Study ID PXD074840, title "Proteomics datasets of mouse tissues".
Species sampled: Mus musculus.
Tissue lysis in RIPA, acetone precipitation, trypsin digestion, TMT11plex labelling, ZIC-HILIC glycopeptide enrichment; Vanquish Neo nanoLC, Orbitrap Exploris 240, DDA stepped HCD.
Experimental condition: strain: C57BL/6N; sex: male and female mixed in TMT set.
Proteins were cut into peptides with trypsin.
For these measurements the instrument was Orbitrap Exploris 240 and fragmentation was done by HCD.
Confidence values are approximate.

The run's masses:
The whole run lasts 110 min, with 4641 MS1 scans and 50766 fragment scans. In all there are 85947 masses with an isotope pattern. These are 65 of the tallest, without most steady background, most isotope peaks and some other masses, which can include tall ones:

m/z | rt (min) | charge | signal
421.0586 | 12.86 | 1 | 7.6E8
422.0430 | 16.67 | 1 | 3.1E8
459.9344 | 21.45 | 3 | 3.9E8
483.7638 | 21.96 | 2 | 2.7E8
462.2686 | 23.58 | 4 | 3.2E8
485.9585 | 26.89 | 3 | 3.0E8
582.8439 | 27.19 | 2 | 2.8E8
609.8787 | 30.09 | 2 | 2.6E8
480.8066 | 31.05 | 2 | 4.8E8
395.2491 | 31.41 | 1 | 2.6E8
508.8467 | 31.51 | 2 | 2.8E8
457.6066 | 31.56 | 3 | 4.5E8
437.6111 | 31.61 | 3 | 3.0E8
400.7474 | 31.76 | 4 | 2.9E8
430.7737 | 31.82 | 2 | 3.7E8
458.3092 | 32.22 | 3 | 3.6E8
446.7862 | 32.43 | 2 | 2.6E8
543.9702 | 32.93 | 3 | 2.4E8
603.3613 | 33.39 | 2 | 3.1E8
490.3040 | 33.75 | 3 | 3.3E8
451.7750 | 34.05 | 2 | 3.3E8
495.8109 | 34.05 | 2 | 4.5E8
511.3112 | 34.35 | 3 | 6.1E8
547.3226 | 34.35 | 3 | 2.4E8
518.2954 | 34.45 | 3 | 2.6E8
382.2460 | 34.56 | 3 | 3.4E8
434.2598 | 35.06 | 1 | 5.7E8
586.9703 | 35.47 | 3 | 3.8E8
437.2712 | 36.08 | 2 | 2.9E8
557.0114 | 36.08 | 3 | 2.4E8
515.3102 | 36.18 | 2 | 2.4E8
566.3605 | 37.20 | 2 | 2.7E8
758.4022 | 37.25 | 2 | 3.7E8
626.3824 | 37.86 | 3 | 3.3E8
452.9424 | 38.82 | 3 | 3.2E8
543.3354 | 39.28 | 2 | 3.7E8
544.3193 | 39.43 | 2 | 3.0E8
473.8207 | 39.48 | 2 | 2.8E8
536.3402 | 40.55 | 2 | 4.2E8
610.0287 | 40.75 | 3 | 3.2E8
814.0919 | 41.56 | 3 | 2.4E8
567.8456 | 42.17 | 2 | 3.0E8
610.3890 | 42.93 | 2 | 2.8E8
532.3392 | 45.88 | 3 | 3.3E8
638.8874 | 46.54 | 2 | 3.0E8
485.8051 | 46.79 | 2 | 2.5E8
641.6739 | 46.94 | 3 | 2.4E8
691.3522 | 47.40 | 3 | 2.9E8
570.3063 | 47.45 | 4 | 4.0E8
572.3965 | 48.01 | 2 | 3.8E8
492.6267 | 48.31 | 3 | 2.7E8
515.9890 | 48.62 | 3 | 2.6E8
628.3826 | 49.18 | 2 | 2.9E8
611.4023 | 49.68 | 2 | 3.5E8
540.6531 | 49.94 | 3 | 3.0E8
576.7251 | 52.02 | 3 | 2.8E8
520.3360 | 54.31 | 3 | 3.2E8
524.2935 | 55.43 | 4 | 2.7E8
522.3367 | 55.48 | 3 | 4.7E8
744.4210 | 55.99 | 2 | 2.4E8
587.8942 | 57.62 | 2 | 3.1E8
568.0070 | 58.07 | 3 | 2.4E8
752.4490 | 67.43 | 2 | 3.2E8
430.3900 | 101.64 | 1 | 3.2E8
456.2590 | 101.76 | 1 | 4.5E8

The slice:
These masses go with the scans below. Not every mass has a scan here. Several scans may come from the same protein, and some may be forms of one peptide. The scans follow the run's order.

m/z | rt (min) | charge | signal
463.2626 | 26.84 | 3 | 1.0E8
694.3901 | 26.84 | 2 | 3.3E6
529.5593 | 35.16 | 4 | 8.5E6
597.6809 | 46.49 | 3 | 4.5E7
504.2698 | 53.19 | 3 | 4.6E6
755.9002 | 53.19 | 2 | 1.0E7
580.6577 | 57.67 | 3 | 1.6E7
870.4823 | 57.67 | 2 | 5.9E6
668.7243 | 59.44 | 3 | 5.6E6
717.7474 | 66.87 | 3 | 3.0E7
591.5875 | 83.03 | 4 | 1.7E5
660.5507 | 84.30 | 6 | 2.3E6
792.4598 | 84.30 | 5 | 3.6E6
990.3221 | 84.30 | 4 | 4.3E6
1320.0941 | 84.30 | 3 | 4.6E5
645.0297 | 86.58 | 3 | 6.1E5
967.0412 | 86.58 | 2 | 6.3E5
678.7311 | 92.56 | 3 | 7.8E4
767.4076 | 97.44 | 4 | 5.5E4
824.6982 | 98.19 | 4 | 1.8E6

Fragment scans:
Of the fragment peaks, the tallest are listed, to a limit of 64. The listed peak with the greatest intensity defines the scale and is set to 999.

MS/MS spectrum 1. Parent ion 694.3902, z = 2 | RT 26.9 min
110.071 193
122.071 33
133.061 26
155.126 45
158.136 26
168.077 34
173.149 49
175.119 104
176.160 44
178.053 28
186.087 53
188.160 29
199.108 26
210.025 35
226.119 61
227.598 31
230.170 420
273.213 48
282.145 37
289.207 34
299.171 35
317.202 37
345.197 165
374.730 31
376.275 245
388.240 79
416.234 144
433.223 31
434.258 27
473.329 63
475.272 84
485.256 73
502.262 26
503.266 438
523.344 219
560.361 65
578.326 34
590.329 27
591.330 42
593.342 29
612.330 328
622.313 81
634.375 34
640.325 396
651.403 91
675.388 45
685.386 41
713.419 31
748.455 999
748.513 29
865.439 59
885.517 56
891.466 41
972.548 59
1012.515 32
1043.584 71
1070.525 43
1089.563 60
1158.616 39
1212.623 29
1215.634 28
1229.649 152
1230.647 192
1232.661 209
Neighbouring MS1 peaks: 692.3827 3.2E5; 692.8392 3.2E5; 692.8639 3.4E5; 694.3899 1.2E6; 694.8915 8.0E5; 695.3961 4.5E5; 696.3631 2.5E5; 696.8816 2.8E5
Assigned peaks:
110.071 → immonium H
226.119 → internal PQ
230.170 → cleaved tag
317.202 → a1
345.197 → b1
374.730 → y4++
376.275 → y1
388.240 → a2
416.234 → b2
433.223 → b6++
475.272 → a3
485.256 → b3-H2O
503.266 → b3
523.344 → y2
612.330 → a4
622.313 → b4-H2O
634.375 → y3-NH3
640.325 → b4
651.403 → y3
685.386 → precursor-H2O++
748.455 → y4
865.439 → b6
885.517 → y5
972.548 → y6
1043.584 → y7
Potential peptides:
#1 [TMT6plex]-DASHPQFK[TMT6plex]: 99%

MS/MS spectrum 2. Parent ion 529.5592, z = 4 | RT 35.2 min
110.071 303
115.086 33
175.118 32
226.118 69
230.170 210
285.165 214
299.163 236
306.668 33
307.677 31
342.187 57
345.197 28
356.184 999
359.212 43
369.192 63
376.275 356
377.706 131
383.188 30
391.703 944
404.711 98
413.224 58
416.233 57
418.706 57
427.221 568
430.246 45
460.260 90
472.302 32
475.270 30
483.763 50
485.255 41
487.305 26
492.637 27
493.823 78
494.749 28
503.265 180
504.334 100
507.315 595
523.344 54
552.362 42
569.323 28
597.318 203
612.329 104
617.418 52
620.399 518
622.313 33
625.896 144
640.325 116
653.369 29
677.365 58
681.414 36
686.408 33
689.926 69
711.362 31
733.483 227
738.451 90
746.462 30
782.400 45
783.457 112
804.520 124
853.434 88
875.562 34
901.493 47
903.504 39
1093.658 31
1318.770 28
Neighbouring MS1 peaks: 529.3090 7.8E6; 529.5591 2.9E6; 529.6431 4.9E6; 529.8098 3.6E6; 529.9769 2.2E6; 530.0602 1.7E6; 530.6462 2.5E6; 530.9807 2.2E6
Relative to scan 1, the neutral mass is about 727.44 Da heavier. The peaks in common include scan 1's b1, b2, b3, b4 and y1. Moved by the same mass, divided by the ion's charge: scan 1's y4++ to 738.451 (y8++ here).
Assigned peaks:
110.071 → immonium H
230.170 → cleaved tag
345.197 → b1
369.192 → b5++
376.275 → y1
416.233 → b2
475.270 → a3
485.255 → b3-H2O
487.305 → y2-NH3
492.637 → y8+++
503.265 → b3
504.334 → y2
552.362 → y5++
612.329 → a4
617.418 → y3
622.313 → b4-H2O
625.896 → y6++
640.325 → b4
681.414 → y7-NH3++
689.926 → y7++
738.451 → y8++
746.462 → y4
Potential peptides:
#1 [TMT6plex]-DASHPQFK[TMT6plex]EIQK[TMT6plex]: 99%
Further peaks fit a co-eluting peptide: [TMT6plex]-ETHNAAIIMK[TMT6plex], 3+, precursor 529.31. Ions: b2 460.260, y2 507.315, b3 597.318, y3 620.399, b4 711.362, y4 733.483, b5 782.400, y5 804.520, b6 853.434, y6 875.562

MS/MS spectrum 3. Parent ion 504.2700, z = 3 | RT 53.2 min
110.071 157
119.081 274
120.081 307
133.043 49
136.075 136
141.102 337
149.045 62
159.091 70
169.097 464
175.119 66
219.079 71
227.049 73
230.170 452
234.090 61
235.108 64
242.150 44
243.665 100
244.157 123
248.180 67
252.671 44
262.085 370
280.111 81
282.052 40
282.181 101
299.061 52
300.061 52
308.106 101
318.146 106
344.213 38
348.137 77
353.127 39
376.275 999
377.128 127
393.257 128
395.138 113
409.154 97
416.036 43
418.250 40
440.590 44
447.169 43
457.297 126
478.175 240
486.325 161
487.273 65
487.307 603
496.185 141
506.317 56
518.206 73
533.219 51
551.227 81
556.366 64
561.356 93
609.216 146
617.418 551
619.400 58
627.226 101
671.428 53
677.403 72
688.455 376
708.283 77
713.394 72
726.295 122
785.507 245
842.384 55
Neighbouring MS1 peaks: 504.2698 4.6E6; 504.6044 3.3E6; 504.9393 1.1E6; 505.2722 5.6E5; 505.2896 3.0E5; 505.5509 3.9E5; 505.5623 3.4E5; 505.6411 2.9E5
Assigned peaks:
120.081 → immonium F
133.043 → immonium C(cam)
141.102 → internal PA-CO
169.097 → internal PA
219.079 → internal SM
230.170 → cleaved tag
234.090 → a2
235.108 → internal FS
242.150 → internal LQ
244.157 → y2-NH3++
252.671 → y2++
262.085 → b2
280.111 → internal C[Carbamidomethyl]F-CO
282.181 → internal PAL
308.106 → internal C[Carbamidomethyl]F
318.146 → internal SMV
376.275 → y1
377.128 → internal C[Carbamidomethyl]FS-H2O
393.257 → y5++
395.138 → internal C[Carbamidomethyl]FS
409.154 → b3
478.175 → b4-H2O
486.325 → y2-H2O
487.307 → y2-NH3
496.185 → b4
609.216 → b5-H2O
617.418 → y3
627.226 → b5
671.428 → y4-NH3
688.455 → y4
708.283 → b6-H2O
726.295 → b6
785.507 → y5
Potential peptides:
#1 TC[Carbamidomethyl]FSMVPALQK[TMT6plex]: 99%

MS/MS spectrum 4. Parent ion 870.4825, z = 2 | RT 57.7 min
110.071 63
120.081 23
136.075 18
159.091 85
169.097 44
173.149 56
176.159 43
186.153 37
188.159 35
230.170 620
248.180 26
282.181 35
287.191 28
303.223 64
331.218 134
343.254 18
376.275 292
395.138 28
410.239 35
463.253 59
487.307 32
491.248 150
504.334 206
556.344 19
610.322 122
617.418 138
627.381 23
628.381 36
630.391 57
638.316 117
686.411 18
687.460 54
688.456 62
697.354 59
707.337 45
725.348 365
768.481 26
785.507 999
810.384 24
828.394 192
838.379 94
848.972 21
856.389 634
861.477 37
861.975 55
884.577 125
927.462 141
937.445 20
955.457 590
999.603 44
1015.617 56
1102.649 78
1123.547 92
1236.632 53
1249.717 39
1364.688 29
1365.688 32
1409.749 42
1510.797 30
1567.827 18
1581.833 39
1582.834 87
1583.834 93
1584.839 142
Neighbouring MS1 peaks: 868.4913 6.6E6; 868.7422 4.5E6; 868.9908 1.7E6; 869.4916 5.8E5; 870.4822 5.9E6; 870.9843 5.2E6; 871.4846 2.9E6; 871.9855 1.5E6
Compared with scan 3, the neutral mass is about 229.16 Da heavier. Recurring here: scan 3's y1, y3, y4 and y5. Moved by the same mass: scan 3's b2 to 491.248, b3 to 638.316, b4 to 725.348, b5 to 856.389, b6 to 955.457.
Assigned peaks:
120.081 → immonium F
169.097 → internal PA
230.170 → cleaved tag
282.181 → internal PAL
303.223 → a1
331.218 → b1
376.275 → y1
395.138 → internal C[Carbamidomethyl]FS
410.239 → internal PALQ
463.253 → a2
487.307 → y2-NH3
491.248 → b2
504.334 → y2
610.322 → a3
617.418 → y3
638.316 → b3
688.456 → y4
697.354 → a4
707.337 → b4-H2O
725.348 → b4
768.481 → y5-NH3
785.507 → y5
828.394 → a5
838.379 → b5-H2O
856.389 → b5
861.477 → precursor-H2O++
861.975 → precursor-NH3++
884.577 → y6
927.462 → a6
937.445 → b6-H2O
955.457 → b6
1015.617 → y7
1102.649 → y8
1123.547 → b8
1236.632 → b9
1249.717 → y9
1364.688 → b10
1365.688 → b10 13C
1409.749 → y10
Potential peptides:
#1 [TMT6plex]-TC[Carbamidomethyl]FSMVPALQK[TMT6plex]: 99%

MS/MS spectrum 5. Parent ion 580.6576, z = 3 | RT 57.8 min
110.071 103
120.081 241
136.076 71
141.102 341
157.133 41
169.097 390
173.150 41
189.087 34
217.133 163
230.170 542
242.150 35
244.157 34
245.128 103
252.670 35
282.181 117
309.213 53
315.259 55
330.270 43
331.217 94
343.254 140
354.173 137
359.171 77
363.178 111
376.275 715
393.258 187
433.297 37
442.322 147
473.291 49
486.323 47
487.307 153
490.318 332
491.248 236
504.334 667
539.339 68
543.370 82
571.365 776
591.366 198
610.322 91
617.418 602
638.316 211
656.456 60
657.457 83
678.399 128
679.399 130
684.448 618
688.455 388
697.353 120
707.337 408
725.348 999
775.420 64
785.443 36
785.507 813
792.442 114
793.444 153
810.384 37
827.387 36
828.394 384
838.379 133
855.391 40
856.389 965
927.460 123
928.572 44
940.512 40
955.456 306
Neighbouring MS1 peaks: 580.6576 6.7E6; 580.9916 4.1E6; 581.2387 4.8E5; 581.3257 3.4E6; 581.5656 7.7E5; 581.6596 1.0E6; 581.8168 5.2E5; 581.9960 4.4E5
The same neutral mass as scan 4, at another charge and at about the same time. The peaks in common include that scan's b4, b5, b6, y1, y2, y3, y4 and y5.
Assigned peaks:
120.081 → immonium F
141.102 → internal PA-CO
169.097 → internal PA
230.170 → cleaved tag
242.150 → internal LQ
244.157 → y2-NH3++
252.670 → y2++
282.181 → internal PAL
309.213 → y3++
331.217 → b1
376.275 → y1
393.258 → y5++
486.323 → y2-H2O
487.307 → y2-NH3
491.248 → b2
504.334 → y2
610.322 → a3
617.418 → y3
638.316 → b3
688.455 → y4
697.353 → a4
707.337 → b4-H2O
725.348 → b4
785.507 → y5
828.394 → a5
838.379 → b5-H2O
856.389 → b5
927.460 → a6
955.456 → b6
Potential peptides:
#1 [TMT6plex]-TC[Carbamidomethyl]FSMVPALQK[TMT6plex]: 99%

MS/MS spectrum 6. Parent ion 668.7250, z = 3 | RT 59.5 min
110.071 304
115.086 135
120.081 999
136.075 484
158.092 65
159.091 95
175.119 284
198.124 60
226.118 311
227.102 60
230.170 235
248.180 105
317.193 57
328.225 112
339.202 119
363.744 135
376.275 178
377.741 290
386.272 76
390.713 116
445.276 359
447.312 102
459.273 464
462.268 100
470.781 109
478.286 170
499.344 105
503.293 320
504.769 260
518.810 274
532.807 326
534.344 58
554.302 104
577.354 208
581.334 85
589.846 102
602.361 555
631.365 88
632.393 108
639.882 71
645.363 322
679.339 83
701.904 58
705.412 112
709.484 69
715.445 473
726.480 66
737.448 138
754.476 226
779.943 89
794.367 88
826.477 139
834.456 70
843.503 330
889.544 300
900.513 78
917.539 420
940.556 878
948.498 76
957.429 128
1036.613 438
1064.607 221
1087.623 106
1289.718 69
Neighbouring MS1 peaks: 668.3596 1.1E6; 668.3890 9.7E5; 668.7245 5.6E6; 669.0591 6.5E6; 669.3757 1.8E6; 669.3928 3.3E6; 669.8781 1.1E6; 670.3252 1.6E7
Assigned peaks:
120.081 → immonium F
136.075 → immonium Y
158.092 → y1-NH3
175.119 → y1
198.124 → internal PQ-CO
226.118 → internal PQ
230.170 → cleaved tag
317.193 → y3
339.202 → internal PQI
377.741 → b5++
386.272 → b1
459.273 → b6++
462.268 → y9-NH3++
470.781 → y9++
503.293 → y5
532.807 → b7++
581.334 → b8++
602.361 → y6
645.363 → b9++
679.339 → internal PSIAYF
701.904 → b10++
715.445 → y7
726.480 → a5
737.448 → b5-NH3
754.476 → b5
826.477 → y8-NH3
843.503 → y8
889.544 → a6
900.513 → b6-NH3
917.539 → b6
940.556 → y9
1036.613 → a7
1064.607 → b7
1087.623 → y10
1289.718 → b9
Potential peptides:
#1 [TMT6plex]-RPSIAYFPQIVSVAAR: 99%

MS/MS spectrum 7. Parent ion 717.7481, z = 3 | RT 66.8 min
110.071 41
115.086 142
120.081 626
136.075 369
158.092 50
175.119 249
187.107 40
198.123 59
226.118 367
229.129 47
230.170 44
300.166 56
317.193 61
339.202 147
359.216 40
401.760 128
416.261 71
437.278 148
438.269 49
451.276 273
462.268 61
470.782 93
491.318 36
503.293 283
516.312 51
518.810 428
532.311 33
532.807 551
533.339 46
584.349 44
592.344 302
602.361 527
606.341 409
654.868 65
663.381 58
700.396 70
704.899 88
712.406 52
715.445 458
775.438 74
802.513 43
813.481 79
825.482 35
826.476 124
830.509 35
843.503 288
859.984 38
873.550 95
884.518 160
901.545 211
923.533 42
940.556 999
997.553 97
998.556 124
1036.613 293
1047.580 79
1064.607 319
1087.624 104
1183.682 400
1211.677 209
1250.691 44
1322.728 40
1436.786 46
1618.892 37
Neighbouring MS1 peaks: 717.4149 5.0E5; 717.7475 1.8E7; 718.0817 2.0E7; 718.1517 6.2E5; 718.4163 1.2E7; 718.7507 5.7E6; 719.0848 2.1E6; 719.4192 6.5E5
Against scan 6, the neutral mass is about 147.07 Da heavier. Recurring here: that scan's y3, y5, y6, y7, y8, y9, y9++ and y10. Shifted by that mass, divided by the ion's charge: that scan's b1 to 533.339 (b2 here), b5 to 901.545 (b6 here), b5++ to 451.276 (b6++ here), b6 to 1064.607 (b7 here), b6++ to 532.807 (b7++ here).
Assigned peaks:
120.081 → immonium F
136.075 → immonium Y
158.092 → y1-NH3
175.119 → y1
187.107 → internal VS
198.123 → internal PQ-CO
226.118 → internal PQ
229.129 → y2-NH3
230.170 → cleaved tag
300.166 → y3-NH3
317.193 → y3
339.202 → internal PQI
359.216 → b4++
416.261 → y4
438.269 → internal PQIV
451.276 → b6++
462.268 → y9-NH3++
470.782 → y9++
503.293 → y5
516.312 → b2-NH3
532.807 → b7++
533.339 → b2
584.349 → y6-H2O
602.361 → y6
606.341 → b8++
654.868 → b9++
700.396 → b4-NH3
715.445 → y7
775.438 → b11++
802.513 → a5
813.481 → b5-NH3
826.476 → y8-NH3
830.509 → b5
843.503 → y8
873.550 → a6
884.518 → b6-NH3
901.545 → b6
923.533 → y9-NH3
940.556 → y9
1036.613 → a7
1047.580 → b7-NH3
1064.607 → b7
1087.624 → y10
1183.682 → a8
1211.677 → b8
1250.691 → y11
1436.786 → b10
1618.892 → y15
Potential peptides:
#1 [TMT6plex]-FRPSIAYFPQIVSVAAR: 99%

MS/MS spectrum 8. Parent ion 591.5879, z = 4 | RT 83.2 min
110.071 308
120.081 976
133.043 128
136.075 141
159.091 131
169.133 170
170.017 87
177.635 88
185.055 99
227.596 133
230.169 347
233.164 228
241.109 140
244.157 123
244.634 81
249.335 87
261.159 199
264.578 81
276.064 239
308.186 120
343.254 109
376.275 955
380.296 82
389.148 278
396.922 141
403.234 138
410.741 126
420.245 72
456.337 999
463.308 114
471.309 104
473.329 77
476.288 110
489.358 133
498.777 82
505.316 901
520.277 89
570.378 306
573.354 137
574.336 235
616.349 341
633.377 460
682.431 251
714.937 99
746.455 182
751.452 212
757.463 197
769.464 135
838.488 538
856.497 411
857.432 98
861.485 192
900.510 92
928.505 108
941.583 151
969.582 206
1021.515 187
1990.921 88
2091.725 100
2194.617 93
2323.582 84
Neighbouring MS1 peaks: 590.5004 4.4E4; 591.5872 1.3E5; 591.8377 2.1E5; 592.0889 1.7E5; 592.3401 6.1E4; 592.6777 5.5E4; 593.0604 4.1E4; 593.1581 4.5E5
Assigned peaks:
120.081 → immonium F
133.043 → immonium C(cam)
230.169 → cleaved tag
233.164 → internal LF-CO
244.157 → y2-H2O++
261.159 → internal LF
276.064 → internal C[Carbamidomethyl]D
308.186 → y3-H2O++
343.254 → b1
376.275 → y1
389.148 → internal LC[Carbamidomethyl]D
456.337 → b2
505.316 → y2
616.349 → y3-NH3
633.377 → y3
682.431 → b4
746.455 → y4
751.452 → b5-H2O
769.464 → b5
838.488 → b6-H2O
856.497 → b6
861.485 → y5
941.583 → a7
969.582 → b7
1021.515 → y6
Potential peptides:
#1 [TMT6plex]-ILPESSILFLC[Carbamidomethyl]DLQEK[TMT6plex]: 99%

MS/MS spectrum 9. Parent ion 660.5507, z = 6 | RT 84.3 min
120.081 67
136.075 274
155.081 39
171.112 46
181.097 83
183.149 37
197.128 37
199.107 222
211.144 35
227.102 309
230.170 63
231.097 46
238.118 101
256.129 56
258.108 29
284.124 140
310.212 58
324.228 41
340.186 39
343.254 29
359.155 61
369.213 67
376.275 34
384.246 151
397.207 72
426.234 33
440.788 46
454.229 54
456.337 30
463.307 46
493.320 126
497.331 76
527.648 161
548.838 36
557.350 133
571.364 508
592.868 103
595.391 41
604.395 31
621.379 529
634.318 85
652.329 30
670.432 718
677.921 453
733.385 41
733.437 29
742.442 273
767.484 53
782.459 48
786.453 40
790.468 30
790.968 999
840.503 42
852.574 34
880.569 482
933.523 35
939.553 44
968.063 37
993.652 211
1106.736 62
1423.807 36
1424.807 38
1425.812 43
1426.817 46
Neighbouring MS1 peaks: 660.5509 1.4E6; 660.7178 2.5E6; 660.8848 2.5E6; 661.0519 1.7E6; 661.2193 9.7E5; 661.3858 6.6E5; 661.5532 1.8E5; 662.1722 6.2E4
Assigned peaks:
136.075 → immonium Y
155.081 → internal GP
171.112 → internal GL
181.097 → internal PT-H2O
183.149 → internal PI-CO
197.128 → internal VP
199.107 → internal PT
211.144 → internal PI
227.102 → internal PE
230.170 → cleaved tag
231.097 → internal TE
238.118 → internal GPT-H2O
256.129 → internal GPT
258.108 → internal EQ
284.124 → internal PEG
310.212 → y6+++
324.228 → internal PIL
340.186 → internal PEL
343.254 → b1
359.155 → internal TEQ
369.213 → internal LGPT
376.275 → y1
397.207 → internal PEGL
454.229 → internal PEGLG
456.337 → b2
463.307 → y2
493.320 → y7++
527.648 → y13+++
548.838 → y8-NH3++
557.350 → y8++
571.364 → b3
592.868 → y9++
621.379 → y10++
670.432 → b4
677.921 → y11++
733.437 → y12-H2O++
742.442 → y12++
767.484 → b5
782.459 → y13-NH3++
790.968 → y13++
840.503 → y14++
852.574 → a6
880.569 → b6
939.553 → y16++
968.063 → y17++
993.652 → b7
1106.736 → b8
Potential peptides:
#1 [TMT6plex]-LLDVPILLTEQYPEGLGPTVPELGAQGIRPVSK[TMT6plex]: 99%

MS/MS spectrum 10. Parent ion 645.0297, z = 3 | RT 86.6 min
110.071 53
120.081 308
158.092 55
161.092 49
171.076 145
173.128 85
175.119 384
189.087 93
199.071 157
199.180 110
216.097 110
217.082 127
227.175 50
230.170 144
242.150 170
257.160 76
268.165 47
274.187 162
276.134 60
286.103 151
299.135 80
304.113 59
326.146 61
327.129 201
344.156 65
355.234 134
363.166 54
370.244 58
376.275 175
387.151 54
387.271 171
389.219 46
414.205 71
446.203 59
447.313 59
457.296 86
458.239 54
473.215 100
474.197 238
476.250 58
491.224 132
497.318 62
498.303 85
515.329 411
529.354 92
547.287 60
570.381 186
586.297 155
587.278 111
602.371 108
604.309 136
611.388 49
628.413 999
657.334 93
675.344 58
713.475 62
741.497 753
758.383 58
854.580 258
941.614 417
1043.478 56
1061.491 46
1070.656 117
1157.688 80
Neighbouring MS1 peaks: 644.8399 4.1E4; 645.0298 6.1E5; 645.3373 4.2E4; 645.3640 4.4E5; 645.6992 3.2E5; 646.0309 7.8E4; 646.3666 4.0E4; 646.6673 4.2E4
Assigned peaks:
120.081 → immonium F
158.092 → y1-NH3
161.092 → internal TS-CO
171.076 → internal TS-H2O
175.119 → y1
189.087 → internal TS
199.071 → b2-NH3
199.180 → internal LI-CO
216.097 → b2
217.082 → internal SE
227.175 → internal LI
242.150 → internal LQ
257.160 → y2-NH3
274.187 → y2
276.134 → internal GAF
286.103 → internal SES-H2O
304.113 → internal SES
326.146 → b4-H2O
327.129 → b4-NH3
344.156 → b4
355.234 → internal ILQ
363.166 → internal SGAF
370.244 → y3-NH3
387.271 → y3
389.219 → internal GAFL
473.215 → b5-H2O
474.197 → b5-NH3
491.224 → b5
497.318 → y4-H2O
498.303 → y4-NH3
515.329 → y4
586.297 → b6-H2O
587.278 → b6-NH3
604.309 → b6
611.388 → y5-NH3
628.413 → y5
657.334 → b7-H2O
675.344 → b7
741.497 → y6
758.383 → b8-H2O
854.580 → y7
941.614 → y8
1061.491 → b11-H2O
1070.656 → y9
1157.688 → y10
Potential peptides:
#1 QSGAFLATSESLILQLVR: 99%

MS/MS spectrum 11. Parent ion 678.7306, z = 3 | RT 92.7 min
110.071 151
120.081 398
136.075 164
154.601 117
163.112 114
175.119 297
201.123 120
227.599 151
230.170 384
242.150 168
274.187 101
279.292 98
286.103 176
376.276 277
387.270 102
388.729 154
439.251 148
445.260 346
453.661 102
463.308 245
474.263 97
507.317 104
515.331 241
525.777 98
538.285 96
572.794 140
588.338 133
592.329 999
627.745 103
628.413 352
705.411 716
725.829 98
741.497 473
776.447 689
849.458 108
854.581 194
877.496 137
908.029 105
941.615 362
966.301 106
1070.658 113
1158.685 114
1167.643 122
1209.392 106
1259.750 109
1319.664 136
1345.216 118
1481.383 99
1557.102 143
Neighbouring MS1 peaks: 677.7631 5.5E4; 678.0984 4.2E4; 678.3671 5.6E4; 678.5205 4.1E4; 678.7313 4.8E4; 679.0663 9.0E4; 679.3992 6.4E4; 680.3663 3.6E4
Compared with scan 10, this peptide measures about 101.10 Da heavier. Recurring here: scan 10's y2, y3, y4, y5, y6, y7, y8 and y9. Shifted by that mass: that scan's b4 to 445.260 (b3 here), b5 to 592.329 (b4 here), b6 to 705.411 (b5 here), b7 to 776.447 (b6 here).
Assigned peaks:
120.081 → immonium F
175.119 → y1
201.123 → internal SL
230.170 → cleaved tag
242.150 → internal LQ
274.187 → y2
387.270 → y3
445.260 → b3
515.331 → y4
592.329 → b4
628.413 → y5
705.411 → b5
741.497 → y6
776.447 → b6
854.581 → y7
877.496 → b7
941.615 → y8
1070.658 → y9
Potential peptides:
#1 [TMT6plex]-SGAFLATSESLILQLVR: 99%

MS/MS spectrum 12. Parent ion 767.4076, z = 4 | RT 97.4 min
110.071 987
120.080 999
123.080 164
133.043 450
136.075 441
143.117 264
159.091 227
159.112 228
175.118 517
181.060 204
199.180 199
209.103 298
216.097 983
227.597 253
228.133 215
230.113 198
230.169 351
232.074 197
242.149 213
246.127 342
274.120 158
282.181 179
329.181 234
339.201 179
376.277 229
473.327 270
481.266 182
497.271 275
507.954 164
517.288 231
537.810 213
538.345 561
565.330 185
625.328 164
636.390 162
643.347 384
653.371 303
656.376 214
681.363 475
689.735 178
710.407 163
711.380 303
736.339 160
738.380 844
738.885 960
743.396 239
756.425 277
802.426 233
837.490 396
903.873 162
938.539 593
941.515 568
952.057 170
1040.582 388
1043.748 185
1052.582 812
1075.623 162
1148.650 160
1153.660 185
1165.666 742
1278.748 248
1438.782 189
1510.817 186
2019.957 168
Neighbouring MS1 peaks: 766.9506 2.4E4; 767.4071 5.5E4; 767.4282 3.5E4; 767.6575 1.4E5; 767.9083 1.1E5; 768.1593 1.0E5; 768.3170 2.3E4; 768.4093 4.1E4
Assigned peaks:
110.071 → immonium H
133.043 → immonium C(cam)
175.118 → y1
216.097 → b2
329.181 → b3
538.345 → y4
625.328 → b6-H2O
653.371 → y5
711.380 → y12-NH3++
756.425 → b7
837.490 → y7
938.539 → y8
1052.582 → y9
1148.650 → y10-NH3
1165.666 → y10
1278.748 → y11
1438.782 → y12
Potential peptides:
#1 SQLQSVLLC[Carbamidomethyl]GIETQAC[Carbamidomethyl]ILNTALDLLHR: 99%

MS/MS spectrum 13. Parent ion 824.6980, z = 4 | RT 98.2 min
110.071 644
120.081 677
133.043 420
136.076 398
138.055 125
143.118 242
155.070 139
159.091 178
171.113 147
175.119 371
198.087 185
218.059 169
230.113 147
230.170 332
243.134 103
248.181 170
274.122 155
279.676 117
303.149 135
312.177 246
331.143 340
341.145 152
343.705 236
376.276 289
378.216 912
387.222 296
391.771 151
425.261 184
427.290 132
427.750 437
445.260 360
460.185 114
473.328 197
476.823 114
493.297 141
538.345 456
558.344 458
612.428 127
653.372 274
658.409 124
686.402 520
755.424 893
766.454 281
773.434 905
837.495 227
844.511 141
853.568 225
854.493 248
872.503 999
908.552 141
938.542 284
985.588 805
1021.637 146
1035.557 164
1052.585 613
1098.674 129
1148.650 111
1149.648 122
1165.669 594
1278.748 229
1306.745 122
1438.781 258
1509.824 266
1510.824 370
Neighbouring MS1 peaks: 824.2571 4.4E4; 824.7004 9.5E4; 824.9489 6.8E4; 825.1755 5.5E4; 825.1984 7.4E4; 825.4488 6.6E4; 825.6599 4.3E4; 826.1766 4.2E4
Against scan 12, this peptide measures about 229.16 Da heavier. Shared peaks include that scan's y4, y5, y7, y8, y9, y10, y11 and y12. Shifted by that mass: scan 12's b2 to 445.260, b3 to 558.344, b7 to 985.588.
Assigned peaks:
110.071 → immonium H
133.043 → immonium C(cam)
143.118 → internal GI-CO
171.113 → internal GI
175.119 → y1
218.059 → internal C[Carbamidomethyl]G
230.113 → internal TQ
230.170 → cleaved tag
243.134 → internal IE
274.122 → internal LC[Carbamidomethyl]
312.177 → y2
331.143 → internal LC[Carbamidomethyl]G
425.261 → y3
445.260 → b2
460.185 → internal C[Carbamidomethyl]GIE
538.345 → y4
558.344 → b3
653.372 → y5
658.409 → a4
686.402 → b4
766.454 → y6
773.434 → b5
837.495 → y7
844.511 → a6
854.493 → b6-H2O
872.503 → b6
938.542 → y8
985.588 → b7
1035.557 → y9-NH3
1052.585 → y9
1098.674 → b8
1148.650 → y10-NH3
1149.648 → y10-NH3 13C
1165.669 → y10
1278.748 → y11
1438.781 → y12
1509.824 → y13
1510.824 → y13 13C
Potential peptides:
#1 [TMT6plex]-SQLQSVLLC[Carbamidomethyl]GIETQAC[Carbamidomethyl]ILNTALDLLHR: 99%

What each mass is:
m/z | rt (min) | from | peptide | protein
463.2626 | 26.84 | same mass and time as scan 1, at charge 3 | [TMT6plex]-DASHPQFK[TMT6plex] | Isoc2a
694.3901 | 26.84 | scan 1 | [TMT6plex]-DASHPQFK[TMT6plex] | Isoc2a
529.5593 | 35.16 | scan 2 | [TMT6plex]-DASHPQFK[TMT6plex]EIQK[TMT6plex] | Isoc2a
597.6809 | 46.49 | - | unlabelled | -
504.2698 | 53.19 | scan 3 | TC[Carbamidomethyl]FSMVPALQK[TMT6plex] | Isoc2a
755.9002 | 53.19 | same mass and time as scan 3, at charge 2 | TC[Carbamidomethyl]FSMVPALQK[TMT6plex] | Isoc2a
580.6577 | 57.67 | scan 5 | [TMT6plex]-TC[Carbamidomethyl]FSMVPALQK[TMT6plex] | Isoc2a
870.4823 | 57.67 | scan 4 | [TMT6plex]-TC[Carbamidomethyl]FSMVPALQK[TMT6plex] | Isoc2a
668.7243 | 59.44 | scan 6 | [TMT6plex]-RPSIAYFPQIVSVAAR | Isoc2a
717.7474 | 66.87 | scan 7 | [TMT6plex]-FRPSIAYFPQIVSVAAR | Isoc2a
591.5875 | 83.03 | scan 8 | [TMT6plex]-ILPESSILFLC[Carbamidomethyl]DLQEK[TMT6plex] | Isoc2a
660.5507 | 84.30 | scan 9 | [TMT6plex]-LLDVPILLTEQYPEGLGPTVPELGAQGIRPVSK[TMT6plex] | Isoc2a
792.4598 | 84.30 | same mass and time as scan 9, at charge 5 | [TMT6plex]-LLDVPILLTEQYPEGLGPTVPELGAQGIRPVSK[TMT6plex] | Isoc2a
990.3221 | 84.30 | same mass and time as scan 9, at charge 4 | [TMT6plex]-LLDVPILLTEQYPEGLGPTVPELGAQGIRPVSK[TMT6plex] | Isoc2a
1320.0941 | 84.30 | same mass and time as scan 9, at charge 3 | [TMT6plex]-LLDVPILLTEQYPEGLGPTVPELGAQGIRPVSK[TMT6plex] | Isoc2a
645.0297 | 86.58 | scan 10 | QSGAFLATSESLILQLVR | Isoc2a
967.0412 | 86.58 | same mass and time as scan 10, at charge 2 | QSGAFLATSESLILQLVR | Isoc2a
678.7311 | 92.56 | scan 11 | [TMT6plex]-SGAFLATSESLILQLVR | Isoc2a
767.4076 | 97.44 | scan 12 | SQLQSVLLC[Carbamidomethyl]GIETQAC[Carbamidomethyl]ILNTALDLLHR | Isoc2a
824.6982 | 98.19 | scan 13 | [TMT6plex]-SQLQSVLLC[Carbamidomethyl]GIETQAC[Carbamidomethyl]ILNTALDLLHR | Isoc2a

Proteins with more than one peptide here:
- Scans 1, 2, 3, 4, 5, 6, 7, 8, 9, 10, 11, 12 and 13: 10 peptides of Isochorismatase domain-containing protein 2A (Isoc2a, P85094). These scans cover residues 11-43, 50-93, 99-125 and 153-182 of its 206 residues.